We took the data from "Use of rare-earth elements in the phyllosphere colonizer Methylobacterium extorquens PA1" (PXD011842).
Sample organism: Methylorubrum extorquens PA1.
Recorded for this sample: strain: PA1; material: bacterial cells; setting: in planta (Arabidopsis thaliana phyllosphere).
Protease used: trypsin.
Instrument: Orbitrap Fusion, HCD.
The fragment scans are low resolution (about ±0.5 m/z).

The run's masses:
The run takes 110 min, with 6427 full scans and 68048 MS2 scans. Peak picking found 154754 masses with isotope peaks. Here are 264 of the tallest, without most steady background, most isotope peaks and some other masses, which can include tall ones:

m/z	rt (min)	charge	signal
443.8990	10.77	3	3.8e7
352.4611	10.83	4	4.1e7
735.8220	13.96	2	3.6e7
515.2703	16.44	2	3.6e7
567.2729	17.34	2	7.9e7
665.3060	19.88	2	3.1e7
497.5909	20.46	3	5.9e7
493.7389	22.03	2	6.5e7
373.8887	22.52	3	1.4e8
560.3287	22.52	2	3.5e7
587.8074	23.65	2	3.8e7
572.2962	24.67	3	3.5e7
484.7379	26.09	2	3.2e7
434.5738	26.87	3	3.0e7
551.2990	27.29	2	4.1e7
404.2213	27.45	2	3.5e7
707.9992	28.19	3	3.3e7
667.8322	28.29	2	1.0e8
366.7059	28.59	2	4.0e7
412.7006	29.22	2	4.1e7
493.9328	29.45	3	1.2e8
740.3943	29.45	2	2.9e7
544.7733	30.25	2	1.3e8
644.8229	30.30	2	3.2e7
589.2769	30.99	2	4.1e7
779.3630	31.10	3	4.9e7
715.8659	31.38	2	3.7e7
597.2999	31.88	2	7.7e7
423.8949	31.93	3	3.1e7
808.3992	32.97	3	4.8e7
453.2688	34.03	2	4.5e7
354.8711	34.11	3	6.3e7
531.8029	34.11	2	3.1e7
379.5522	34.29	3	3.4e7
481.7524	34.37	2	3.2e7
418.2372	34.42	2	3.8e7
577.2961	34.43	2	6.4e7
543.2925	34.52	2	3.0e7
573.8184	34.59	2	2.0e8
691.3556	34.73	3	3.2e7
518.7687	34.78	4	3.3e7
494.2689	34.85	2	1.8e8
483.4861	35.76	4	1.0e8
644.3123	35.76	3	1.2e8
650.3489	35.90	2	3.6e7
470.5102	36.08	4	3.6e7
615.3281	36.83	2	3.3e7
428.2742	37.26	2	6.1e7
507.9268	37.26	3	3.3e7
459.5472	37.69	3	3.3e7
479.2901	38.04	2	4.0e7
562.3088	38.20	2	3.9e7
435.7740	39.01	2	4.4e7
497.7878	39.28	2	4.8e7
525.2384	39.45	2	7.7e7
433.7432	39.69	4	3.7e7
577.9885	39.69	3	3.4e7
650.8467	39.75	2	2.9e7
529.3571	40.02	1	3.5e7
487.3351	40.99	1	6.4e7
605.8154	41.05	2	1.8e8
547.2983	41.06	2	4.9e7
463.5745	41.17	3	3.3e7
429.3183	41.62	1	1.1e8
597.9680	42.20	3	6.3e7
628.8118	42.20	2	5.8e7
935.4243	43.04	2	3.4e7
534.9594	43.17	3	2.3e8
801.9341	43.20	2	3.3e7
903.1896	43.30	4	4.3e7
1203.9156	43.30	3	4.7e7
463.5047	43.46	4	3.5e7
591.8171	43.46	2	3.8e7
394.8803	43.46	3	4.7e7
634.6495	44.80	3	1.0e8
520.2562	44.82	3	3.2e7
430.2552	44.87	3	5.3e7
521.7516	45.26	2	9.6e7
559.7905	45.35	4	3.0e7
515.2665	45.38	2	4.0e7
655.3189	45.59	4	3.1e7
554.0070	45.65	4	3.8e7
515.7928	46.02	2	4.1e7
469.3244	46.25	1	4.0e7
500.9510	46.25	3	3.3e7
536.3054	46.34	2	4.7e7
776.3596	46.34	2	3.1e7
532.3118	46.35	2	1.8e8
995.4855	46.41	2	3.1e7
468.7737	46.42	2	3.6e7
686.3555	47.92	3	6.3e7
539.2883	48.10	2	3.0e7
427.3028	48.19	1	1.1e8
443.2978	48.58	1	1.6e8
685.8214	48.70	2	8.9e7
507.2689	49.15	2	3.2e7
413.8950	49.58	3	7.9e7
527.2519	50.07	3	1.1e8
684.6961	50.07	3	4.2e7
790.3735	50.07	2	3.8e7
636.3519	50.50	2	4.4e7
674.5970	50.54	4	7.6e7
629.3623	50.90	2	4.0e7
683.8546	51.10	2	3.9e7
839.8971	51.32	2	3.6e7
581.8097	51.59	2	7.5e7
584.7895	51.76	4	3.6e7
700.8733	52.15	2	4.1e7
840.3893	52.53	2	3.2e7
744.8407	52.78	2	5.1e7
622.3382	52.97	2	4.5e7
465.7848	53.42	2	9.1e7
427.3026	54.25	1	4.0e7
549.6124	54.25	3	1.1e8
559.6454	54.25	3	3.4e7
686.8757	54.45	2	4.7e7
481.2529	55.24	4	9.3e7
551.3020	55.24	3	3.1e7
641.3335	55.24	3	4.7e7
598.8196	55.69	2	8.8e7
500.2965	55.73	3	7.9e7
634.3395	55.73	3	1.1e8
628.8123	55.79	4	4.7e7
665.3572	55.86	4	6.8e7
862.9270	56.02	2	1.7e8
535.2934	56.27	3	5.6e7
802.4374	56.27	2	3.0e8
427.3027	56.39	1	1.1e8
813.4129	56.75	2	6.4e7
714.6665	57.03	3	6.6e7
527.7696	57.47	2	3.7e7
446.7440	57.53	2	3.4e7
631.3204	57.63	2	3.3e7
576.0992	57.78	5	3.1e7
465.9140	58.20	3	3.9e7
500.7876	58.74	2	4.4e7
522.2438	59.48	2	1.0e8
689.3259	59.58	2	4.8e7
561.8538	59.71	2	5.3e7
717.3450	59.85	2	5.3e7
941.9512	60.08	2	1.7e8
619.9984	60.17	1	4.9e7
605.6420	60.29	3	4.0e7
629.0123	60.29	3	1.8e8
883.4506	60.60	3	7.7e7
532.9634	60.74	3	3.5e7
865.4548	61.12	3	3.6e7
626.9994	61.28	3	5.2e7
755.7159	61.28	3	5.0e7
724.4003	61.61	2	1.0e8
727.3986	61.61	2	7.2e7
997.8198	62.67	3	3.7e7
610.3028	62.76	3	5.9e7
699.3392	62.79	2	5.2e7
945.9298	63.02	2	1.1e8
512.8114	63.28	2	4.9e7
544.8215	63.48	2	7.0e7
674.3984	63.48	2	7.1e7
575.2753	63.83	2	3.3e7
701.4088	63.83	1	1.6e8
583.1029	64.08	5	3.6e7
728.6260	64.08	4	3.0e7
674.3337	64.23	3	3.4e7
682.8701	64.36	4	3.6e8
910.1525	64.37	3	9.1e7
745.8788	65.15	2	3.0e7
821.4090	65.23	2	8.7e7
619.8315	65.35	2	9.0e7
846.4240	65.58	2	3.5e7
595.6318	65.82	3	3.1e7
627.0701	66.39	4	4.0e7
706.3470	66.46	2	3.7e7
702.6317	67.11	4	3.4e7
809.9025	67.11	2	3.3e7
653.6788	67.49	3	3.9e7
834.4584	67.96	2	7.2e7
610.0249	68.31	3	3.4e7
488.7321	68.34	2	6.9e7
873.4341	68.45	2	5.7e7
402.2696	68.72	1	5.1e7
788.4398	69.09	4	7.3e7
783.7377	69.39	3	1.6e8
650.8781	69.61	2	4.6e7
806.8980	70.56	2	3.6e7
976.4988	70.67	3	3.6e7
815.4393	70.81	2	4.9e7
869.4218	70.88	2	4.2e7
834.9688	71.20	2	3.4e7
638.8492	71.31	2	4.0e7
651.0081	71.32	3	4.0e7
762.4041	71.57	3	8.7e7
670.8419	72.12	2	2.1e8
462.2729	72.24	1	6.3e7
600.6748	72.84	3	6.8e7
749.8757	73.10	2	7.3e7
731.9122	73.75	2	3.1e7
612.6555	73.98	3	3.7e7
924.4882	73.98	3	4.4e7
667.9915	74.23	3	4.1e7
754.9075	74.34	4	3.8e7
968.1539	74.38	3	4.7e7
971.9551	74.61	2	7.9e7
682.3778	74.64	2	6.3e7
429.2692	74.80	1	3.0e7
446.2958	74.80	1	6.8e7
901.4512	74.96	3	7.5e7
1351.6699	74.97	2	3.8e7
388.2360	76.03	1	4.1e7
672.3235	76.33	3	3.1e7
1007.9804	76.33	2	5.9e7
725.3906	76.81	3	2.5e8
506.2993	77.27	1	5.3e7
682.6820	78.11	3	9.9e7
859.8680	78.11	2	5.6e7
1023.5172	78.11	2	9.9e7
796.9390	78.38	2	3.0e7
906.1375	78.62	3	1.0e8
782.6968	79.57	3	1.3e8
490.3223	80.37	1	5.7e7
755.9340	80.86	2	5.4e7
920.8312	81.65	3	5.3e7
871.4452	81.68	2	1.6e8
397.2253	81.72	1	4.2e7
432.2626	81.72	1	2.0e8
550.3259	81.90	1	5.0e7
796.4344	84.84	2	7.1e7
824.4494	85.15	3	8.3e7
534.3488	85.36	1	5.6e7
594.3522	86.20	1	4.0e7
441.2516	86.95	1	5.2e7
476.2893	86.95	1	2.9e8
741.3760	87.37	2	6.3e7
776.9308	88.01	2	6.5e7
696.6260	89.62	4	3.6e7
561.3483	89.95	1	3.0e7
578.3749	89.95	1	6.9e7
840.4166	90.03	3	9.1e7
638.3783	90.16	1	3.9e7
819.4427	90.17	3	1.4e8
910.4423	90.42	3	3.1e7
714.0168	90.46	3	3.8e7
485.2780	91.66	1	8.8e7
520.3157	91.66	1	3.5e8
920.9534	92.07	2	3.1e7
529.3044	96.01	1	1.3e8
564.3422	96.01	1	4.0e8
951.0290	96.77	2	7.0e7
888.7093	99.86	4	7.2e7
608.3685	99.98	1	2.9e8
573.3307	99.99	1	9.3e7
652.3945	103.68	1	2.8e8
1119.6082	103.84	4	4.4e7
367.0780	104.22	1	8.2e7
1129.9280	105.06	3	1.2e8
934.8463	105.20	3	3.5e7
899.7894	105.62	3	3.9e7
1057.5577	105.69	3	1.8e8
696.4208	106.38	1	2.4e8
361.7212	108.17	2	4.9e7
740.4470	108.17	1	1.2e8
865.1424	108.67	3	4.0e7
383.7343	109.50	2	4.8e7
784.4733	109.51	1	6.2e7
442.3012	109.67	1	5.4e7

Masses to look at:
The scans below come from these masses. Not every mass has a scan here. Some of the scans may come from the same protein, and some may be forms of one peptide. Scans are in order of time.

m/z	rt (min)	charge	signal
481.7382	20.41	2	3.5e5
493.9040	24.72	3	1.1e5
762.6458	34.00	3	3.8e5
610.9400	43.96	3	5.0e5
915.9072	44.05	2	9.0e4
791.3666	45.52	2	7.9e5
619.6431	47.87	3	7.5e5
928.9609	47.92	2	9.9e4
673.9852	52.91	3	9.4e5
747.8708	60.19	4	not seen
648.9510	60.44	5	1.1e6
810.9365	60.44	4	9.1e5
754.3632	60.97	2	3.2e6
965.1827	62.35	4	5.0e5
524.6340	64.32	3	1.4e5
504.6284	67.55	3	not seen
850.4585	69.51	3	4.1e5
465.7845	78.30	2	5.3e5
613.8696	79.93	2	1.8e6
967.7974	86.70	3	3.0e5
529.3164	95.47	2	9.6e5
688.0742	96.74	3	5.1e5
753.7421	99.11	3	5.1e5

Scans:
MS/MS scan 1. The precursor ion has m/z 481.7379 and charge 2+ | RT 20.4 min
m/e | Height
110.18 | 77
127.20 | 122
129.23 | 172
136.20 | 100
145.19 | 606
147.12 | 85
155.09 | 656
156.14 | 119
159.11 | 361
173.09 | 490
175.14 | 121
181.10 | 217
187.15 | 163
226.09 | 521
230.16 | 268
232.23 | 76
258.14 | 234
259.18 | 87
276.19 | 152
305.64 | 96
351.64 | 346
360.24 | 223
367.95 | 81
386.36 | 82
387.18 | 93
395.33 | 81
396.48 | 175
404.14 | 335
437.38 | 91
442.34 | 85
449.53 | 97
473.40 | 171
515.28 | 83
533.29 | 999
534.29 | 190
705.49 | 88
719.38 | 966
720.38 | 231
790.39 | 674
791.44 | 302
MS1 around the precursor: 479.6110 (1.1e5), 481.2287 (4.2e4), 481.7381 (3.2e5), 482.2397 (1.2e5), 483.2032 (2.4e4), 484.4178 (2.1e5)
Best candidate: ATAWEQTR
Match confidence: 99%
From: Oxidoreductase alpha (Molybdopterin) subunit (Mchl_3184, B7KSZ2, Methylorubrum extorquens)
Annotation:
175.14 y1
276.19 y2
404.14 y3
533.29 y4
719.38 y5
360.24 y5++
790.39 y6
173.09 b2
387.18 y3-NH3
515.28 y4-H2O
437.38 y7-H2O++
155.09 b2-H2O
226.09 b3-H2O
145.19 a2
258.14 y2-H2O or y4-H2O++
159.11 imm. W
534.29 y4 13C
720.38 y5 13C
791.44 y6 13C

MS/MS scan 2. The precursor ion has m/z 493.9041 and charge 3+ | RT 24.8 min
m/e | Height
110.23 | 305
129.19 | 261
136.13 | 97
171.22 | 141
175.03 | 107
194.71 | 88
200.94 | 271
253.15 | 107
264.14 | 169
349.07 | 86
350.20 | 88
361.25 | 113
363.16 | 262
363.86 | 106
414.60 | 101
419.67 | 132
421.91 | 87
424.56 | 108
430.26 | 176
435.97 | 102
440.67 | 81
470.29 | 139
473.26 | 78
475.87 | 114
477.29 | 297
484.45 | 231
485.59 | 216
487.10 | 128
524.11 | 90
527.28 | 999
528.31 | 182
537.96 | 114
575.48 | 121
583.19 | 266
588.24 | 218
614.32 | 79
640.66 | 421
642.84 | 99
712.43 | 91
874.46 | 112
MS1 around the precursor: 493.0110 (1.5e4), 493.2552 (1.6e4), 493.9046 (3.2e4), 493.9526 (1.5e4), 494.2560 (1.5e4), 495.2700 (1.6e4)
Best candidate: HDYTAHLDPPASR
Match confidence: 99%
From: Oxygen sensor histidine kinase NreB (mxcQ, A0A2N9AJR8, Methylorubrum extorquens)
Annotation:
175.03 y1
430.26 y4
527.28 y5
264.14 y5++
614.32 y11++
253.15 b2
588.24 b5
363.16 b6++
419.67 b7++
477.29 b8++
435.97 b12+++
473.26 y9-H2O++
110.23 imm. H
136.13 imm. Y
528.31 y5 13C

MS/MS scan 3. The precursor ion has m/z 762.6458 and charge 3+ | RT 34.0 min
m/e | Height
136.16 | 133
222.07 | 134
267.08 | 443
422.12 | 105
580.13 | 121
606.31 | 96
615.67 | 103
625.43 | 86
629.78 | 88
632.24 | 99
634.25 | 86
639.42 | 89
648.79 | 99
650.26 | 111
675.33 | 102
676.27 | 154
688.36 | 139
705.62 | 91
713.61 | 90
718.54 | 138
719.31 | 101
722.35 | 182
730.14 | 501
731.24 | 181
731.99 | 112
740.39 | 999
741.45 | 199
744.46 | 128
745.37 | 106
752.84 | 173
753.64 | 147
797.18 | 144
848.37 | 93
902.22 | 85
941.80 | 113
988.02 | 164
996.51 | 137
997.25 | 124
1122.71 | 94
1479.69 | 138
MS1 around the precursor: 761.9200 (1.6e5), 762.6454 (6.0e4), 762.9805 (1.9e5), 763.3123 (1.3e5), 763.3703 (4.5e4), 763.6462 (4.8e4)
Best candidate: MYGNNNLPDSSNMC(+57.02)HESTSK
Match confidence: 90%
From: Oxidoreductase alpha (Molybdopterin) subunit (Mchl_3184, B7KSZ2, Methylorubrum extorquens)
Annotation:
422.12 y4
688.36 y6
848.37 y7
634.25 y11++
1479.69 y13
740.39 y13++
797.18 y14++
996.51 y18++
580.13 b5
625.43 y11-H2O++
676.27 b6-H2O
267.08 a2
136.16 imm. Y

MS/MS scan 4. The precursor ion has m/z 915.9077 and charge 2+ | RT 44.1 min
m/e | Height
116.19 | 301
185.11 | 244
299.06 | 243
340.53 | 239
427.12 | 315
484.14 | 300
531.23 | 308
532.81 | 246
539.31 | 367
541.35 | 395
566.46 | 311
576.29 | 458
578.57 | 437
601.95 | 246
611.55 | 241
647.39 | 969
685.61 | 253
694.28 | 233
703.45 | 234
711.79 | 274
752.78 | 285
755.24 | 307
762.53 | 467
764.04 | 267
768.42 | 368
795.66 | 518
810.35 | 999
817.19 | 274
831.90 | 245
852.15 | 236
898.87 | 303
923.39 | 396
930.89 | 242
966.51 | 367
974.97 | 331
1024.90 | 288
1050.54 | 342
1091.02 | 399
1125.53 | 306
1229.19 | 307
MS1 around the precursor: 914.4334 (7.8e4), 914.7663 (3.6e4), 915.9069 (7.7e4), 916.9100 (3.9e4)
Best candidate: SNDQFNTTIYGYHDR
Match confidence: 99%
From: Oxidoreductase alpha (Molybdopterin) subunit (Mchl_3184, B7KSZ2, Methylorubrum extorquens)
Annotation:
427.12 y3
647.39 y5
810.35 y6
923.39 y7
1125.53 y9
694.28 y11++
611.55 y10-H2O++
185.11 b2-NH3
299.06 b3-H2O

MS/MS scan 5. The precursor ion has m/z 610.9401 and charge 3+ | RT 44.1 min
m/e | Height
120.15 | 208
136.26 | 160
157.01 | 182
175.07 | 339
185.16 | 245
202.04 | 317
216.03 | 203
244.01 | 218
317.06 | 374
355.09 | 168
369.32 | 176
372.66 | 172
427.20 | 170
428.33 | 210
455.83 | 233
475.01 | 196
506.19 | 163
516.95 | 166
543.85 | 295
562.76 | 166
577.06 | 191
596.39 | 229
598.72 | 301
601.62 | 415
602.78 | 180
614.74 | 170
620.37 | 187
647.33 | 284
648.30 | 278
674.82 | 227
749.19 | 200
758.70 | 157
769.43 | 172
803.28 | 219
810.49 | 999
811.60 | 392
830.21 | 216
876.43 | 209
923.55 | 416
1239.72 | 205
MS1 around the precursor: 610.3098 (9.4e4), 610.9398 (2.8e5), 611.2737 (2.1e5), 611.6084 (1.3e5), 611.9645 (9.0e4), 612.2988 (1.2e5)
Same neutral mass as scan 4, at another charge and at about the same time. Shared peaks include scan 4's y3, y5, y6 and y7.
Best candidate: SNDQFNTTIYGYHDR
Match confidence: 99%
From: Oxidoreductase alpha (Molybdopterin) subunit (Mchl_3184, B7KSZ2, Methylorubrum extorquens)
Annotation:
175.07 y1
427.20 y3
647.33 y5
810.49 y6
923.55 y7
1239.72 y10
620.37 y10++
202.04 b2
317.06 b3
157.01 y1-H2O
185.16 b2-NH3
120.15 imm. F
136.26 imm. Y
811.60 y6 13C

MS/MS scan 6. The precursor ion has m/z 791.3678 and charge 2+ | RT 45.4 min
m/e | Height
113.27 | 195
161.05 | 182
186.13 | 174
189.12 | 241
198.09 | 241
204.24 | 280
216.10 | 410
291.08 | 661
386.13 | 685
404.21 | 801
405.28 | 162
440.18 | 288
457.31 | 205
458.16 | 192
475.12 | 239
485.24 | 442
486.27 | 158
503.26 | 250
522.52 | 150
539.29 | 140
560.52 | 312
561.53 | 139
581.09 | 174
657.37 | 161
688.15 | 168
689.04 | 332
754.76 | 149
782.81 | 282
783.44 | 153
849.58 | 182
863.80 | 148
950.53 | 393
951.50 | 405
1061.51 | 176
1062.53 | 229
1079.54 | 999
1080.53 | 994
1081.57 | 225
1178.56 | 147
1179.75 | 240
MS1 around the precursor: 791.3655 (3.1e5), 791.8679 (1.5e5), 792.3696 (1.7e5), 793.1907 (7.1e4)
Best candidate: GMNTVETC(+57.02)EGVLSGK
Match confidence: 99%
From: Oxidoreductase alpha (Molybdopterin) subunit (Mchl_3184, B7KSZ2, Methylorubrum extorquens)
Annotation:
204.24 y2
291.08 y3
560.52 y6
849.58 y8
950.53 y9
1079.54 y10
189.12 b2
186.13 y2-H2O
386.13 b4-H2O
485.24 b5-H2O
161.05 a2
404.21 b4 or y4
503.26 b5 or y5
1061.51 b10-H2O or y10-H2O
1062.53 b10-NH3 or y10-NH3
1178.56 b11 or y11
561.53 y6 13C

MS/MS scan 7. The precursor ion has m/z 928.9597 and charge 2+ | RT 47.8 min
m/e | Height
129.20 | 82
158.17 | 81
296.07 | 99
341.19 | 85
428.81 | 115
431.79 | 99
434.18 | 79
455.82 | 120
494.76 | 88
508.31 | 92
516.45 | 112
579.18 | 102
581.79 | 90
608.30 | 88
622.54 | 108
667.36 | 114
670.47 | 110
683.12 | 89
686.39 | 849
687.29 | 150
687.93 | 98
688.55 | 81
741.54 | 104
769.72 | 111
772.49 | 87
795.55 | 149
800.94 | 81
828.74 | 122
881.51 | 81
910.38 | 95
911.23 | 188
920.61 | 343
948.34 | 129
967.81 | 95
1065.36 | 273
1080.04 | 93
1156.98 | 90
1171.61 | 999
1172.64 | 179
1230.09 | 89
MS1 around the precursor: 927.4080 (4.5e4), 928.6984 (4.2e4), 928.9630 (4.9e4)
Best candidate: ALRETDPTSAVFYSSGR
Match confidence: 60%
Alternative assignments: another sequence or form 40%
From: Oxidoreductase alpha (Molybdopterin) subunit (Mchl_3184, B7KSZ2, Methylorubrum extorquens), if the peptide is right
Annotation:
1171.61 y11
341.19 b3
686.39 b6
158.17 y1-NH3
687.29 b6 13C
1172.64 y11 13C

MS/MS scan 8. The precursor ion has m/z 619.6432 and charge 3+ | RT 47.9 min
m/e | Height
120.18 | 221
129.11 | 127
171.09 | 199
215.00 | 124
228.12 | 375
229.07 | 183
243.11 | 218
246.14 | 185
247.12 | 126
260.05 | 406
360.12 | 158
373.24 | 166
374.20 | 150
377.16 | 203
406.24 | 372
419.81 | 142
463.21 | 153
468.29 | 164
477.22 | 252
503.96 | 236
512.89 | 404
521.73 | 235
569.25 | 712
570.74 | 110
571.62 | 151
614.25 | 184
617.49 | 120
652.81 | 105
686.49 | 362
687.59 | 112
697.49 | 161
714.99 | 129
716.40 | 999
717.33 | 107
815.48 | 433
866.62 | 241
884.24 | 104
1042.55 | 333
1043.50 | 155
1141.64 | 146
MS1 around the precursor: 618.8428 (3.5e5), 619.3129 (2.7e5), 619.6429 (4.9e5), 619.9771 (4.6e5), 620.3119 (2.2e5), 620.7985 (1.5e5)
Best candidate: ALRETDPTSAVFYSSGR
Match confidence: 99%
From: Oxidoreductase alpha (Molybdopterin) subunit (Mchl_3184, B7KSZ2, Methylorubrum extorquens)
Annotation:
406.24 y4
569.25 y5
716.40 y6
815.48 y7
171.09 b3++
686.49 b6
1042.55 b10
521.73 b10++
1141.64 b11
571.62 b11++
512.89 b10-H2O++
120.18 imm. F
687.59 b6 13C
717.33 y6 13C
1043.50 b10 13C

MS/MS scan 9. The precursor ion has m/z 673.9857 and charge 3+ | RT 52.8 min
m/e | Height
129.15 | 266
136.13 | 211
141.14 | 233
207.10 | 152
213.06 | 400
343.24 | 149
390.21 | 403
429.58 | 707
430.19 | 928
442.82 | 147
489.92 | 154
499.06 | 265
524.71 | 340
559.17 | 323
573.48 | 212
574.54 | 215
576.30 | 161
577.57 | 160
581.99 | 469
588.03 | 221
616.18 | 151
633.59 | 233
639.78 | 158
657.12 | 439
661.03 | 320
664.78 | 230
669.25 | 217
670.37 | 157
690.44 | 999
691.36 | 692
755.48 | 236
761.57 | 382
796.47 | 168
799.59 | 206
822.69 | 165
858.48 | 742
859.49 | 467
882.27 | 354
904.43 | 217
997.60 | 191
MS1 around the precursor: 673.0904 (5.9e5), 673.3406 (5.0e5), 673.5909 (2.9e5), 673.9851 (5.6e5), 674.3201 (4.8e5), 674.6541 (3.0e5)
Best candidate: PDEKIEAYTDPAGGWGSAR
Match confidence: 90%
From: Oxidoreductase alpha (Molybdopterin) subunit (Mchl_3184, B7KSZ2, Methylorubrum extorquens)
Annotation:
390.21 y4
576.30 y5
633.59 y6
690.44 y7
761.57 y8
858.48 y9
430.19 y9++
904.43 y17++
213.06 b2
524.71 b9++
581.99 b10++
657.12 b12-H2O++
755.48 a7
136.13 imm. Y
859.49 y9 13C

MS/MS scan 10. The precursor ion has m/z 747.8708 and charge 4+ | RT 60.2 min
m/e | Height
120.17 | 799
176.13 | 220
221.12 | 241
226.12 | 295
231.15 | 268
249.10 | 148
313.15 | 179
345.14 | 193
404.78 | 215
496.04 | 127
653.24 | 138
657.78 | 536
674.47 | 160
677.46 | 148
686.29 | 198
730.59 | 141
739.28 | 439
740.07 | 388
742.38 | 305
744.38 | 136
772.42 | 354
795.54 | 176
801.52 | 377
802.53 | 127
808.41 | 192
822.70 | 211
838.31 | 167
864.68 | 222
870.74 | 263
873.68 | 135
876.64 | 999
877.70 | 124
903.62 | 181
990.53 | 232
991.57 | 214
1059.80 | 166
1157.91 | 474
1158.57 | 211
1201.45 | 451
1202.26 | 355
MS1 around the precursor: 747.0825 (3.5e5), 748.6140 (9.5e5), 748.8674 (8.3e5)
Best candidate: FTNPQSPVEMLTHSSTQISTQYHQVK
Match confidence: 90%
From: Oxidoreductase alpha (Molybdopterin) subunit (Mchl_3184, B7KSZ2, Methylorubrum extorquens)
Annotation:
674.47 y5
903.62 y7
990.53 y8
496.04 y8++
822.70 y14++
1059.80 y18++
1201.45 y21++
801.52 y21+++
249.10 b2
772.42 b7
231.15 b2-H2O
345.14 b3-H2O
221.12 a2
744.38 a7
1157.91 y20++ or b21++
120.17 imm. F

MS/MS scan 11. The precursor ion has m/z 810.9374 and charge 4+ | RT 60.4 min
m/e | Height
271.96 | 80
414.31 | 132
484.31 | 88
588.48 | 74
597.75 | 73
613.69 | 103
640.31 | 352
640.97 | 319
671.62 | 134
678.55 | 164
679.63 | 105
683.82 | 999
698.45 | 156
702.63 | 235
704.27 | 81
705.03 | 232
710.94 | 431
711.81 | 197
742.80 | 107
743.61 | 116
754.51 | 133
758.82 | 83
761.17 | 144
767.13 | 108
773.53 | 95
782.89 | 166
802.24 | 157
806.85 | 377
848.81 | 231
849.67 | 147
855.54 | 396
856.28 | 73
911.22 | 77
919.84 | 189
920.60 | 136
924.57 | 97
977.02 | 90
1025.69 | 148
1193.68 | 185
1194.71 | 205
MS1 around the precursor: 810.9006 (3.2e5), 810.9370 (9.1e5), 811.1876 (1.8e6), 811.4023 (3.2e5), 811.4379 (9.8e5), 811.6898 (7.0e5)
Best candidate: DRPDLTPEGPDPLESTIKPTAAPVRPITTR
Match confidence: 90%
From: TRAP transporter small permease protein (TK0001_4634, A0A2N9AV79, Methylorubrum extorquens)
Annotation:
743.61 y6
640.31 y12++
761.17 y14++
919.84 y17++
613.69 y17+++
683.82 y19+++
754.51 y21+++
773.53 y22+++
848.81 y24+++
484.31 b4
698.45 b6
924.57 b8
1193.68 b11
597.75 b11++
702.63 b13++
767.13 b14++
588.48 b11-H2O++
806.85 p-H2O++++

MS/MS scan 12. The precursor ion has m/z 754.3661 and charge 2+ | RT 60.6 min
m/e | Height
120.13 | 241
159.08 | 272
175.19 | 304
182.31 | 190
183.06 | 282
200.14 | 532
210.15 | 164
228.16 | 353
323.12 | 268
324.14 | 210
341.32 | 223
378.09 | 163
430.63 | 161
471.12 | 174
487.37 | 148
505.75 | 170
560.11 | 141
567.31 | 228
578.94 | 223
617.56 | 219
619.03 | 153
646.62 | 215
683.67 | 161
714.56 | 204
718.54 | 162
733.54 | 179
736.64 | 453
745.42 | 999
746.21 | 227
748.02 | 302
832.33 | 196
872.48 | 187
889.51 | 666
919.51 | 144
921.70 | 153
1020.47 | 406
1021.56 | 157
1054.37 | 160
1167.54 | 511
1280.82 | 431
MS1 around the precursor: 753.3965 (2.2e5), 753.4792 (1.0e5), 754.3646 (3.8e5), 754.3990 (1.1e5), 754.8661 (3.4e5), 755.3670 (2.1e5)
Best candidate: QVLFMNENDIER
Match confidence: 99%
From: Oxidoreductase alpha (Molybdopterin) subunit (Mchl_3184, B7KSZ2, Methylorubrum extorquens)
Annotation:
175.19 y1
889.51 y7
1020.47 y8
1167.54 y9
1280.82 y10
228.16 b2
341.32 b3
733.54 b6
872.48 y7-NH3
210.15 b2-H2O
200.14 a2
745.42 p-H2O++
120.13 imm. F
1021.56 y8 13C

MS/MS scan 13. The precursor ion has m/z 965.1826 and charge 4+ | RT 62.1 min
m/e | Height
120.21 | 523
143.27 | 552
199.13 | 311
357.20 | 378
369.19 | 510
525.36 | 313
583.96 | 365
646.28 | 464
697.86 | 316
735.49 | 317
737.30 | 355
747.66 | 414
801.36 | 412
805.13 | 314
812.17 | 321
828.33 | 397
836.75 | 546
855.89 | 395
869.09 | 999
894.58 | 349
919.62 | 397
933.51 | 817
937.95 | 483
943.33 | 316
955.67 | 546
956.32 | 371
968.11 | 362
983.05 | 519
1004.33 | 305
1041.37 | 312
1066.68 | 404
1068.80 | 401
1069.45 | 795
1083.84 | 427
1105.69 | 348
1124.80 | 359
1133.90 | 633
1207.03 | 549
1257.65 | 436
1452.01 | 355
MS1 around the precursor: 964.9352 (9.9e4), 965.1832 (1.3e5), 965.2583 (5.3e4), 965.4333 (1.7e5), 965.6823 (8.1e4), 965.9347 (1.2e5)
Best candidate: not identified

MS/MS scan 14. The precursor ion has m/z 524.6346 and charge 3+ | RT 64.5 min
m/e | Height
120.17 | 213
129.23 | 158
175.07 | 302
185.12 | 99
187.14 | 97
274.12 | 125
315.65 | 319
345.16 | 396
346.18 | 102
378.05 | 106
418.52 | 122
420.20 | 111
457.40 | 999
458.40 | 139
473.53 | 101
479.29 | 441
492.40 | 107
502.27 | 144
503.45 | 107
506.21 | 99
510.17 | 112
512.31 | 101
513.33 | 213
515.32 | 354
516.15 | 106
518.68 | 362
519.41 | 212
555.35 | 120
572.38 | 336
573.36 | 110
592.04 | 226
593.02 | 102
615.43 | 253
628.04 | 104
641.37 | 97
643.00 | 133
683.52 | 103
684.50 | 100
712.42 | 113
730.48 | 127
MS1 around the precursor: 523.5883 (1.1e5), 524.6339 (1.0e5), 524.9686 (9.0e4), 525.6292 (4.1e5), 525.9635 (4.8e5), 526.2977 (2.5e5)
Best candidate: SDRRDVLDLITLR
Match confidence: 98%
From: Oxidoreductase alpha (Molybdopterin) subunit (Mchl_3184, B7KSZ2, Methylorubrum extorquens)
Annotation:
502.27 y4
615.43 y5
730.48 y6
457.40 y11+++
515.32 b4
315.65 b5++
479.29 b8++
643.00 b11++
185.12 b2-H2O
175.07 y1 or a2
518.68 p-H2O+++
516.15 b4 13C

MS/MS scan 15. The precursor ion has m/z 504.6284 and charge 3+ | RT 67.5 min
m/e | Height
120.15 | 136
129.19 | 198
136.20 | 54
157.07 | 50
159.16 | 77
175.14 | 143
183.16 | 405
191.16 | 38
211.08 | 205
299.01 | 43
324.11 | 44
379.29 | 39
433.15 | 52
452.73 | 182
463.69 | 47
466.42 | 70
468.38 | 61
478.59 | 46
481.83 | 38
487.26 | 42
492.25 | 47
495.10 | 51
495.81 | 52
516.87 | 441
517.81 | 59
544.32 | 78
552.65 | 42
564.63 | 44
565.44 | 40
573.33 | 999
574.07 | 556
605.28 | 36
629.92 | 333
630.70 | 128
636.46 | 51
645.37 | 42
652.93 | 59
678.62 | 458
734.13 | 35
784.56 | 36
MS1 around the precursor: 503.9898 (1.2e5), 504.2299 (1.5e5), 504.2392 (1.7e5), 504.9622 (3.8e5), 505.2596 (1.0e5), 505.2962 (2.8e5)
Best candidate: GVPIITFNPLRER
Match confidence: 99%
From: Oxidoreductase alpha (Molybdopterin) subunit (Mchl_3184, B7KSZ2, Methylorubrum extorquens)
Annotation:
175.14 y1
573.33 y4
784.56 y6
466.42 y7++
516.87 y8++
629.92 y10++
678.62 y11++
452.73 y11+++
129.19 a2
120.15 imm. F

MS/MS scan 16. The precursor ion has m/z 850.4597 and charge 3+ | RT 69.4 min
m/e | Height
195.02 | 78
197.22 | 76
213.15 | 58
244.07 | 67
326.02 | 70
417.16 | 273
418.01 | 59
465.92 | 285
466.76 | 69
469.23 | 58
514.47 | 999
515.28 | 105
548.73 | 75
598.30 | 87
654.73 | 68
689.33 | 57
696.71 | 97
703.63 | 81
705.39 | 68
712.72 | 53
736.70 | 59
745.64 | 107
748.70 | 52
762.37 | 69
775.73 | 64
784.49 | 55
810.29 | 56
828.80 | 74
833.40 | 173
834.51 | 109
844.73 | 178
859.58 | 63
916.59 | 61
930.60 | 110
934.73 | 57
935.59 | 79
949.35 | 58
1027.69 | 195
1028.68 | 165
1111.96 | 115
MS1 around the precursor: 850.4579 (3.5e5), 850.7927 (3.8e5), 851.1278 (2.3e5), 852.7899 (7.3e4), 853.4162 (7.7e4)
Best candidate: ITLPIDPERDGSEVPPPPVAPQPK
Match confidence: 90%
From: Oxygen sensor histidine kinase NreB (mxcQ, A0A2N9AJR8, Methylorubrum extorquens)
Annotation:
244.07 y2
469.23 y4
833.40 y8
417.16 y8++
930.60 y9
465.92 y9++
1027.69 y10
514.47 y10++
949.35 y18++
1111.96 y21++
712.72 b13++
197.22 b2-H2O
844.73 p-H2O+++
834.51 y8 13C

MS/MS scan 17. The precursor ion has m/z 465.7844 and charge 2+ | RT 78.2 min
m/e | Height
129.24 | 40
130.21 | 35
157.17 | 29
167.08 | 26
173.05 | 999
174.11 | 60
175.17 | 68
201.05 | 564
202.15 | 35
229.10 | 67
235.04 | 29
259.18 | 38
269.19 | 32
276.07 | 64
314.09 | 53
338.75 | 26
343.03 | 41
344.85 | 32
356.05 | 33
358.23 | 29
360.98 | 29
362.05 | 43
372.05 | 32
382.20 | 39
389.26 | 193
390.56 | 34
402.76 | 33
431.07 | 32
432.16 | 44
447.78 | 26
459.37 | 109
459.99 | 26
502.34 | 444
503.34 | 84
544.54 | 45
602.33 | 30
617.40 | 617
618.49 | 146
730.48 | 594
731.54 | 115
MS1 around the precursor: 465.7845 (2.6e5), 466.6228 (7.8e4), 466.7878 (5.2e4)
Best candidate: SLIDILTR
Match confidence: 99%
From: Oxidoreductase alpha (Molybdopterin) subunit (Mchl_3184, B7KSZ2, Methylorubrum extorquens)
Annotation:
175.17 y1
276.07 y2
389.26 y3
502.34 y4
617.40 y5
730.48 y6
201.05 b2
157.17 y1-H2O
259.18 y2-NH3
173.05 a2
503.34 y4 13C
618.49 y5 13C
731.54 y6 13C

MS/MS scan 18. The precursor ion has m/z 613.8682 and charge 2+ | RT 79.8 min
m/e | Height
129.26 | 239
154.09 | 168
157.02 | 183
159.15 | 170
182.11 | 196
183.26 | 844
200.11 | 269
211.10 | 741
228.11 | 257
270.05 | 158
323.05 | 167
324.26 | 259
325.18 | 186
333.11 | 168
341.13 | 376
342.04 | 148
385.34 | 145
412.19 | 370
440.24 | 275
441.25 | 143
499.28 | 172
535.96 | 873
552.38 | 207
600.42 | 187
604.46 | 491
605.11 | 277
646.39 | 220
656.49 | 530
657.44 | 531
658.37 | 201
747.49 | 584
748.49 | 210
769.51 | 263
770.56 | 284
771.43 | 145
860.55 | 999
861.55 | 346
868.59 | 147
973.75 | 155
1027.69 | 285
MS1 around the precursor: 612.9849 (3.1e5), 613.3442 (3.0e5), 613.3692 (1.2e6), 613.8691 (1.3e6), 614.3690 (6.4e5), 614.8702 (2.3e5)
Best candidate: GVPIITFNPLR
Match confidence: 99%
From: Oxidoreductase alpha (Molybdopterin) subunit (Mchl_3184, B7KSZ2, Methylorubrum extorquens)
Annotation:
385.34 y3
499.28 y4
646.39 y5
747.49 y6
860.55 y7
973.75 y8
535.96 y9++
157.02 b2
129.26 a2
604.46 p-H2O++
748.49 y6 13C
861.55 y7 13C

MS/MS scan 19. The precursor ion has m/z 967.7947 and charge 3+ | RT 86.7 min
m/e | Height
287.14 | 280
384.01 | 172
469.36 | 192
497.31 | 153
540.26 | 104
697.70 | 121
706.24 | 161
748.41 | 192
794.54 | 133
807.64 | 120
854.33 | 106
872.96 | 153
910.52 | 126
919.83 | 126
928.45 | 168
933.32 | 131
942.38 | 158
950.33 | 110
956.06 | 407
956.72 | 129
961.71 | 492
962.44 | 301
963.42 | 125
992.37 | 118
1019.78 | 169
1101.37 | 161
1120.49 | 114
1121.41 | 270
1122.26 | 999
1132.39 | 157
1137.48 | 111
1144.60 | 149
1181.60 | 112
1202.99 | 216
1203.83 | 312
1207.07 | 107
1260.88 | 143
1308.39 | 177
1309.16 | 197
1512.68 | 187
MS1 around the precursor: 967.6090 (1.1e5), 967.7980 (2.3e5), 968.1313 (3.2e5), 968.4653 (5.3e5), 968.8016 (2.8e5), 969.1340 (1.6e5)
Best candidate: IFDIDFIAEHTHGFEKFEKFC(+57.02)DR
Match confidence: 60%
Alternative assignments: another sequence or form 40%
From: Oxidoreductase alpha (Molybdopterin) subunit (Mchl_3184, B7KSZ2, Methylorubrum extorquens), if the peptide is right
Annotation:
854.33 y6
919.83 y14++
1019.78 y16++
1207.07 y19++
910.52 y14-H2O++
961.71 p-H2O+++

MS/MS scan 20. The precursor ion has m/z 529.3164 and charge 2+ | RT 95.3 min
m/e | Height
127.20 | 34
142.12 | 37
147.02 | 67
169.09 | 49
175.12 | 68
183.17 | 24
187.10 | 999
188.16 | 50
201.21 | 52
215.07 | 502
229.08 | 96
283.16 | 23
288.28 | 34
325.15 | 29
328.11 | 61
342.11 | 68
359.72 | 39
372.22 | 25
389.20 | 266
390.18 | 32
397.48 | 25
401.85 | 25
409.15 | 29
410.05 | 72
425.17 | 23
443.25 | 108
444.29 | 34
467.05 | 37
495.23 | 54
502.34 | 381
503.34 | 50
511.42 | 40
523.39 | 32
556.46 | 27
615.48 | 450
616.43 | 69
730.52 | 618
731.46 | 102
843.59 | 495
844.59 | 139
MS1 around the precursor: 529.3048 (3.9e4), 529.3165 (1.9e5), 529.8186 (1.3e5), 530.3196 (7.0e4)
Against scan 14, the neutral mass is about 514.26 Da lighter. Shared peaks include that scan's y4, y5 and y6.
Best candidate: DVLDLITLR
Match confidence: 99%
From: Oxidoreductase alpha (Molybdopterin) subunit (Mchl_3184, B7KSZ2, Methylorubrum extorquens)
Annotation:
175.12 y1
288.28 y2
389.20 y3
502.34 y4
615.48 y5
730.52 y6
843.59 y7
215.07 b2
328.11 b3
443.25 b4
556.46 b5
372.22 y3-NH3
425.17 b4-H2O
187.10 a2
390.18 y3 13C
444.29 b4 13C
503.34 y4 13C
616.43 y5 13C
731.46 y6 13C
844.59 y7 13C

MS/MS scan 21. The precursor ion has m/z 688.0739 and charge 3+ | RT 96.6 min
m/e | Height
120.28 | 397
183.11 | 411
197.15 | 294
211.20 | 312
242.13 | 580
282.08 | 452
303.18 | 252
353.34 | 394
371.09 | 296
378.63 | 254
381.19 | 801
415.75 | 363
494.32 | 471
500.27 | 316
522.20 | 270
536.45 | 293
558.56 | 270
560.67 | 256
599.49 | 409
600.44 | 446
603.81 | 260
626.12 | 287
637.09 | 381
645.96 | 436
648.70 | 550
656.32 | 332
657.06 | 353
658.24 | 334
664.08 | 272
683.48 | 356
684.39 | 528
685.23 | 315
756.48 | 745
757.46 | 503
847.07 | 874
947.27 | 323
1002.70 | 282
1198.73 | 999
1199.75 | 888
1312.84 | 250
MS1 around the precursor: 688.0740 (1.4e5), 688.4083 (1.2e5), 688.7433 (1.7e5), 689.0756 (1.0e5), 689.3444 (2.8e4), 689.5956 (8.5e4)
Best candidate: AGLEPLAVLPVFVPLQDKR
Match confidence: 90%
From: Uroporphyrinogen-III C-methyltransferase (cobA, A0AAX3WBM1, Methylorubrum extorquens)
Annotation:
303.18 y2
756.48 y6
378.63 y6++
1002.70 y8
1198.73 y10
656.32 y11++
242.13 b3
371.09 b4
120.28 imm. F
1199.75 y10 13C

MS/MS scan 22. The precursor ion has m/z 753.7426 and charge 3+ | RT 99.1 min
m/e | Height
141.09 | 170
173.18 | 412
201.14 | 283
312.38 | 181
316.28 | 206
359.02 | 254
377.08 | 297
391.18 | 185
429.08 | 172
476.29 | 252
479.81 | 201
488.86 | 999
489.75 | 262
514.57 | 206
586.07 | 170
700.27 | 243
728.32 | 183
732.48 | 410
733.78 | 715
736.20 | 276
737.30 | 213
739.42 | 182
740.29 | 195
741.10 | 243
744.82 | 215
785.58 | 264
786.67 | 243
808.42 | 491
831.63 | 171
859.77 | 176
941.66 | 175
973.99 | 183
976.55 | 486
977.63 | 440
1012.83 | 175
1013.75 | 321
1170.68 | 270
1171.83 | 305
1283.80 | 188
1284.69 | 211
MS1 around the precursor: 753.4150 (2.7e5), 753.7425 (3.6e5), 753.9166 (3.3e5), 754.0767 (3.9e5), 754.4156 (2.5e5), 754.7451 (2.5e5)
Best candidate: SLIDILTREEIPASGAAMLMK
Match confidence: 90%
From: Oxidoreductase alpha (Molybdopterin) subunit (Mchl_3184, B7KSZ2, Methylorubrum extorquens)
Annotation:
391.18 y3
808.42 y8
976.55 y10
488.86 y10++
859.77 y16++
973.99 y18++
201.14 b2
429.08 b4
1170.68 b10
586.07 b10++
1283.80 b11
479.81 y10-H2O++
173.18 a2

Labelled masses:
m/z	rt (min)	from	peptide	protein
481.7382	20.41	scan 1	ATAWEQTR	Oxidoreductase alpha (Molybdopterin) subunit (B7KSZ2)
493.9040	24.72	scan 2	HDYTAHLDPPASR	mxcQ
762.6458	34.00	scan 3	MYGNNNLPDSSNMC(+57.02)HESTSK	Oxidoreductase alpha (Molybdopterin) subunit (B7KSZ2)
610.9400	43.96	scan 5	SNDQFNTTIYGYHDR	Oxidoreductase alpha (Molybdopterin) subunit (B7KSZ2)
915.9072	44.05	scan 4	SNDQFNTTIYGYHDR	Oxidoreductase alpha (Molybdopterin) subunit (B7KSZ2)
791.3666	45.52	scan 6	GMNTVETC(+57.02)EGVLSGK	Oxidoreductase alpha (Molybdopterin) subunit (B7KSZ2)
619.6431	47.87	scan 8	ALRETDPTSAVFYSSGR	Oxidoreductase alpha (Molybdopterin) subunit (B7KSZ2)
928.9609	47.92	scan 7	ALRETDPTSAVFYSSGR (uncertain)	Oxidoreductase alpha (Molybdopterin) subunit (B7KSZ2), if the peptide is right
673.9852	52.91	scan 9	PDEKIEAYTDPAGGWGSAR	Oxidoreductase alpha (Molybdopterin) subunit (B7KSZ2)
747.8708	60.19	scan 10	FTNPQSPVEMLTHSSTQISTQYHQVK	Oxidoreductase alpha (Molybdopterin) subunit (B7KSZ2)
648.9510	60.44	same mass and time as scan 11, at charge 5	DRPDLTPEGPDPLESTIKPTAAPVRPITTR	TRAP transporter small permease protein (A0A2N9AV79)
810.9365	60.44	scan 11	DRPDLTPEGPDPLESTIKPTAAPVRPITTR	TRAP transporter small permease protein (A0A2N9AV79)
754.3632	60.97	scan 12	QVLFMNENDIER	Oxidoreductase alpha (Molybdopterin) subunit (B7KSZ2)
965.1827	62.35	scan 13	unknown	-
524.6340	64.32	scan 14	SDRRDVLDLITLR	Oxidoreductase alpha (Molybdopterin) subunit (B7KSZ2)
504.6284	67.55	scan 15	GVPIITFNPLRER	Oxidoreductase alpha (Molybdopterin) subunit (B7KSZ2)
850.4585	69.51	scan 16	ITLPIDPERDGSEVPPPPVAPQPK	mxcQ
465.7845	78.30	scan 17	SLIDILTR	Oxidoreductase alpha (Molybdopterin) subunit (B7KSZ2)
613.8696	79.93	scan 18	GVPIITFNPLR	Oxidoreductase alpha (Molybdopterin) subunit (B7KSZ2)
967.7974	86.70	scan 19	IFDIDFIAEHTHGFEKFEKFC(+57.02)DR (uncertain)	Oxidoreductase alpha (Molybdopterin) subunit (B7KSZ2), if the peptide is right
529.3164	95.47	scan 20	DVLDLITLR	Oxidoreductase alpha (Molybdopterin) subunit (B7KSZ2)
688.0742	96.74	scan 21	AGLEPLAVLPVFVPLQDKR	cobA
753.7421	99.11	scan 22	SLIDILTREEIPASGAAMLMK	Oxidoreductase alpha (Molybdopterin) subunit (B7KSZ2)

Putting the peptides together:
- Scans 1, 3, 4, 5, 6, 8, 9, 10, 12, 14, 15, 17, 18, 20 and 22: 14 peptides of Oxidoreductase alpha (Molybdopterin) subunit (Mchl_3184, B7KSZ2, Methylorubrum extorquens). These scans cover residues 2-41, 73-80, 141-157, 172-191, 240-252, 257-282, 444-458, 644-671 and 680-691 of its 771 residues. Scans 7 and 19 may belong here too.
- Scans 2 and 16: 2 peptides of Oxygen sensor histidine kinase NreB (mxcQ, A0A2N9AJR8, Methylorubrum extorquens). These scans cover residues 233-245 and 486-509 of its 509 residues.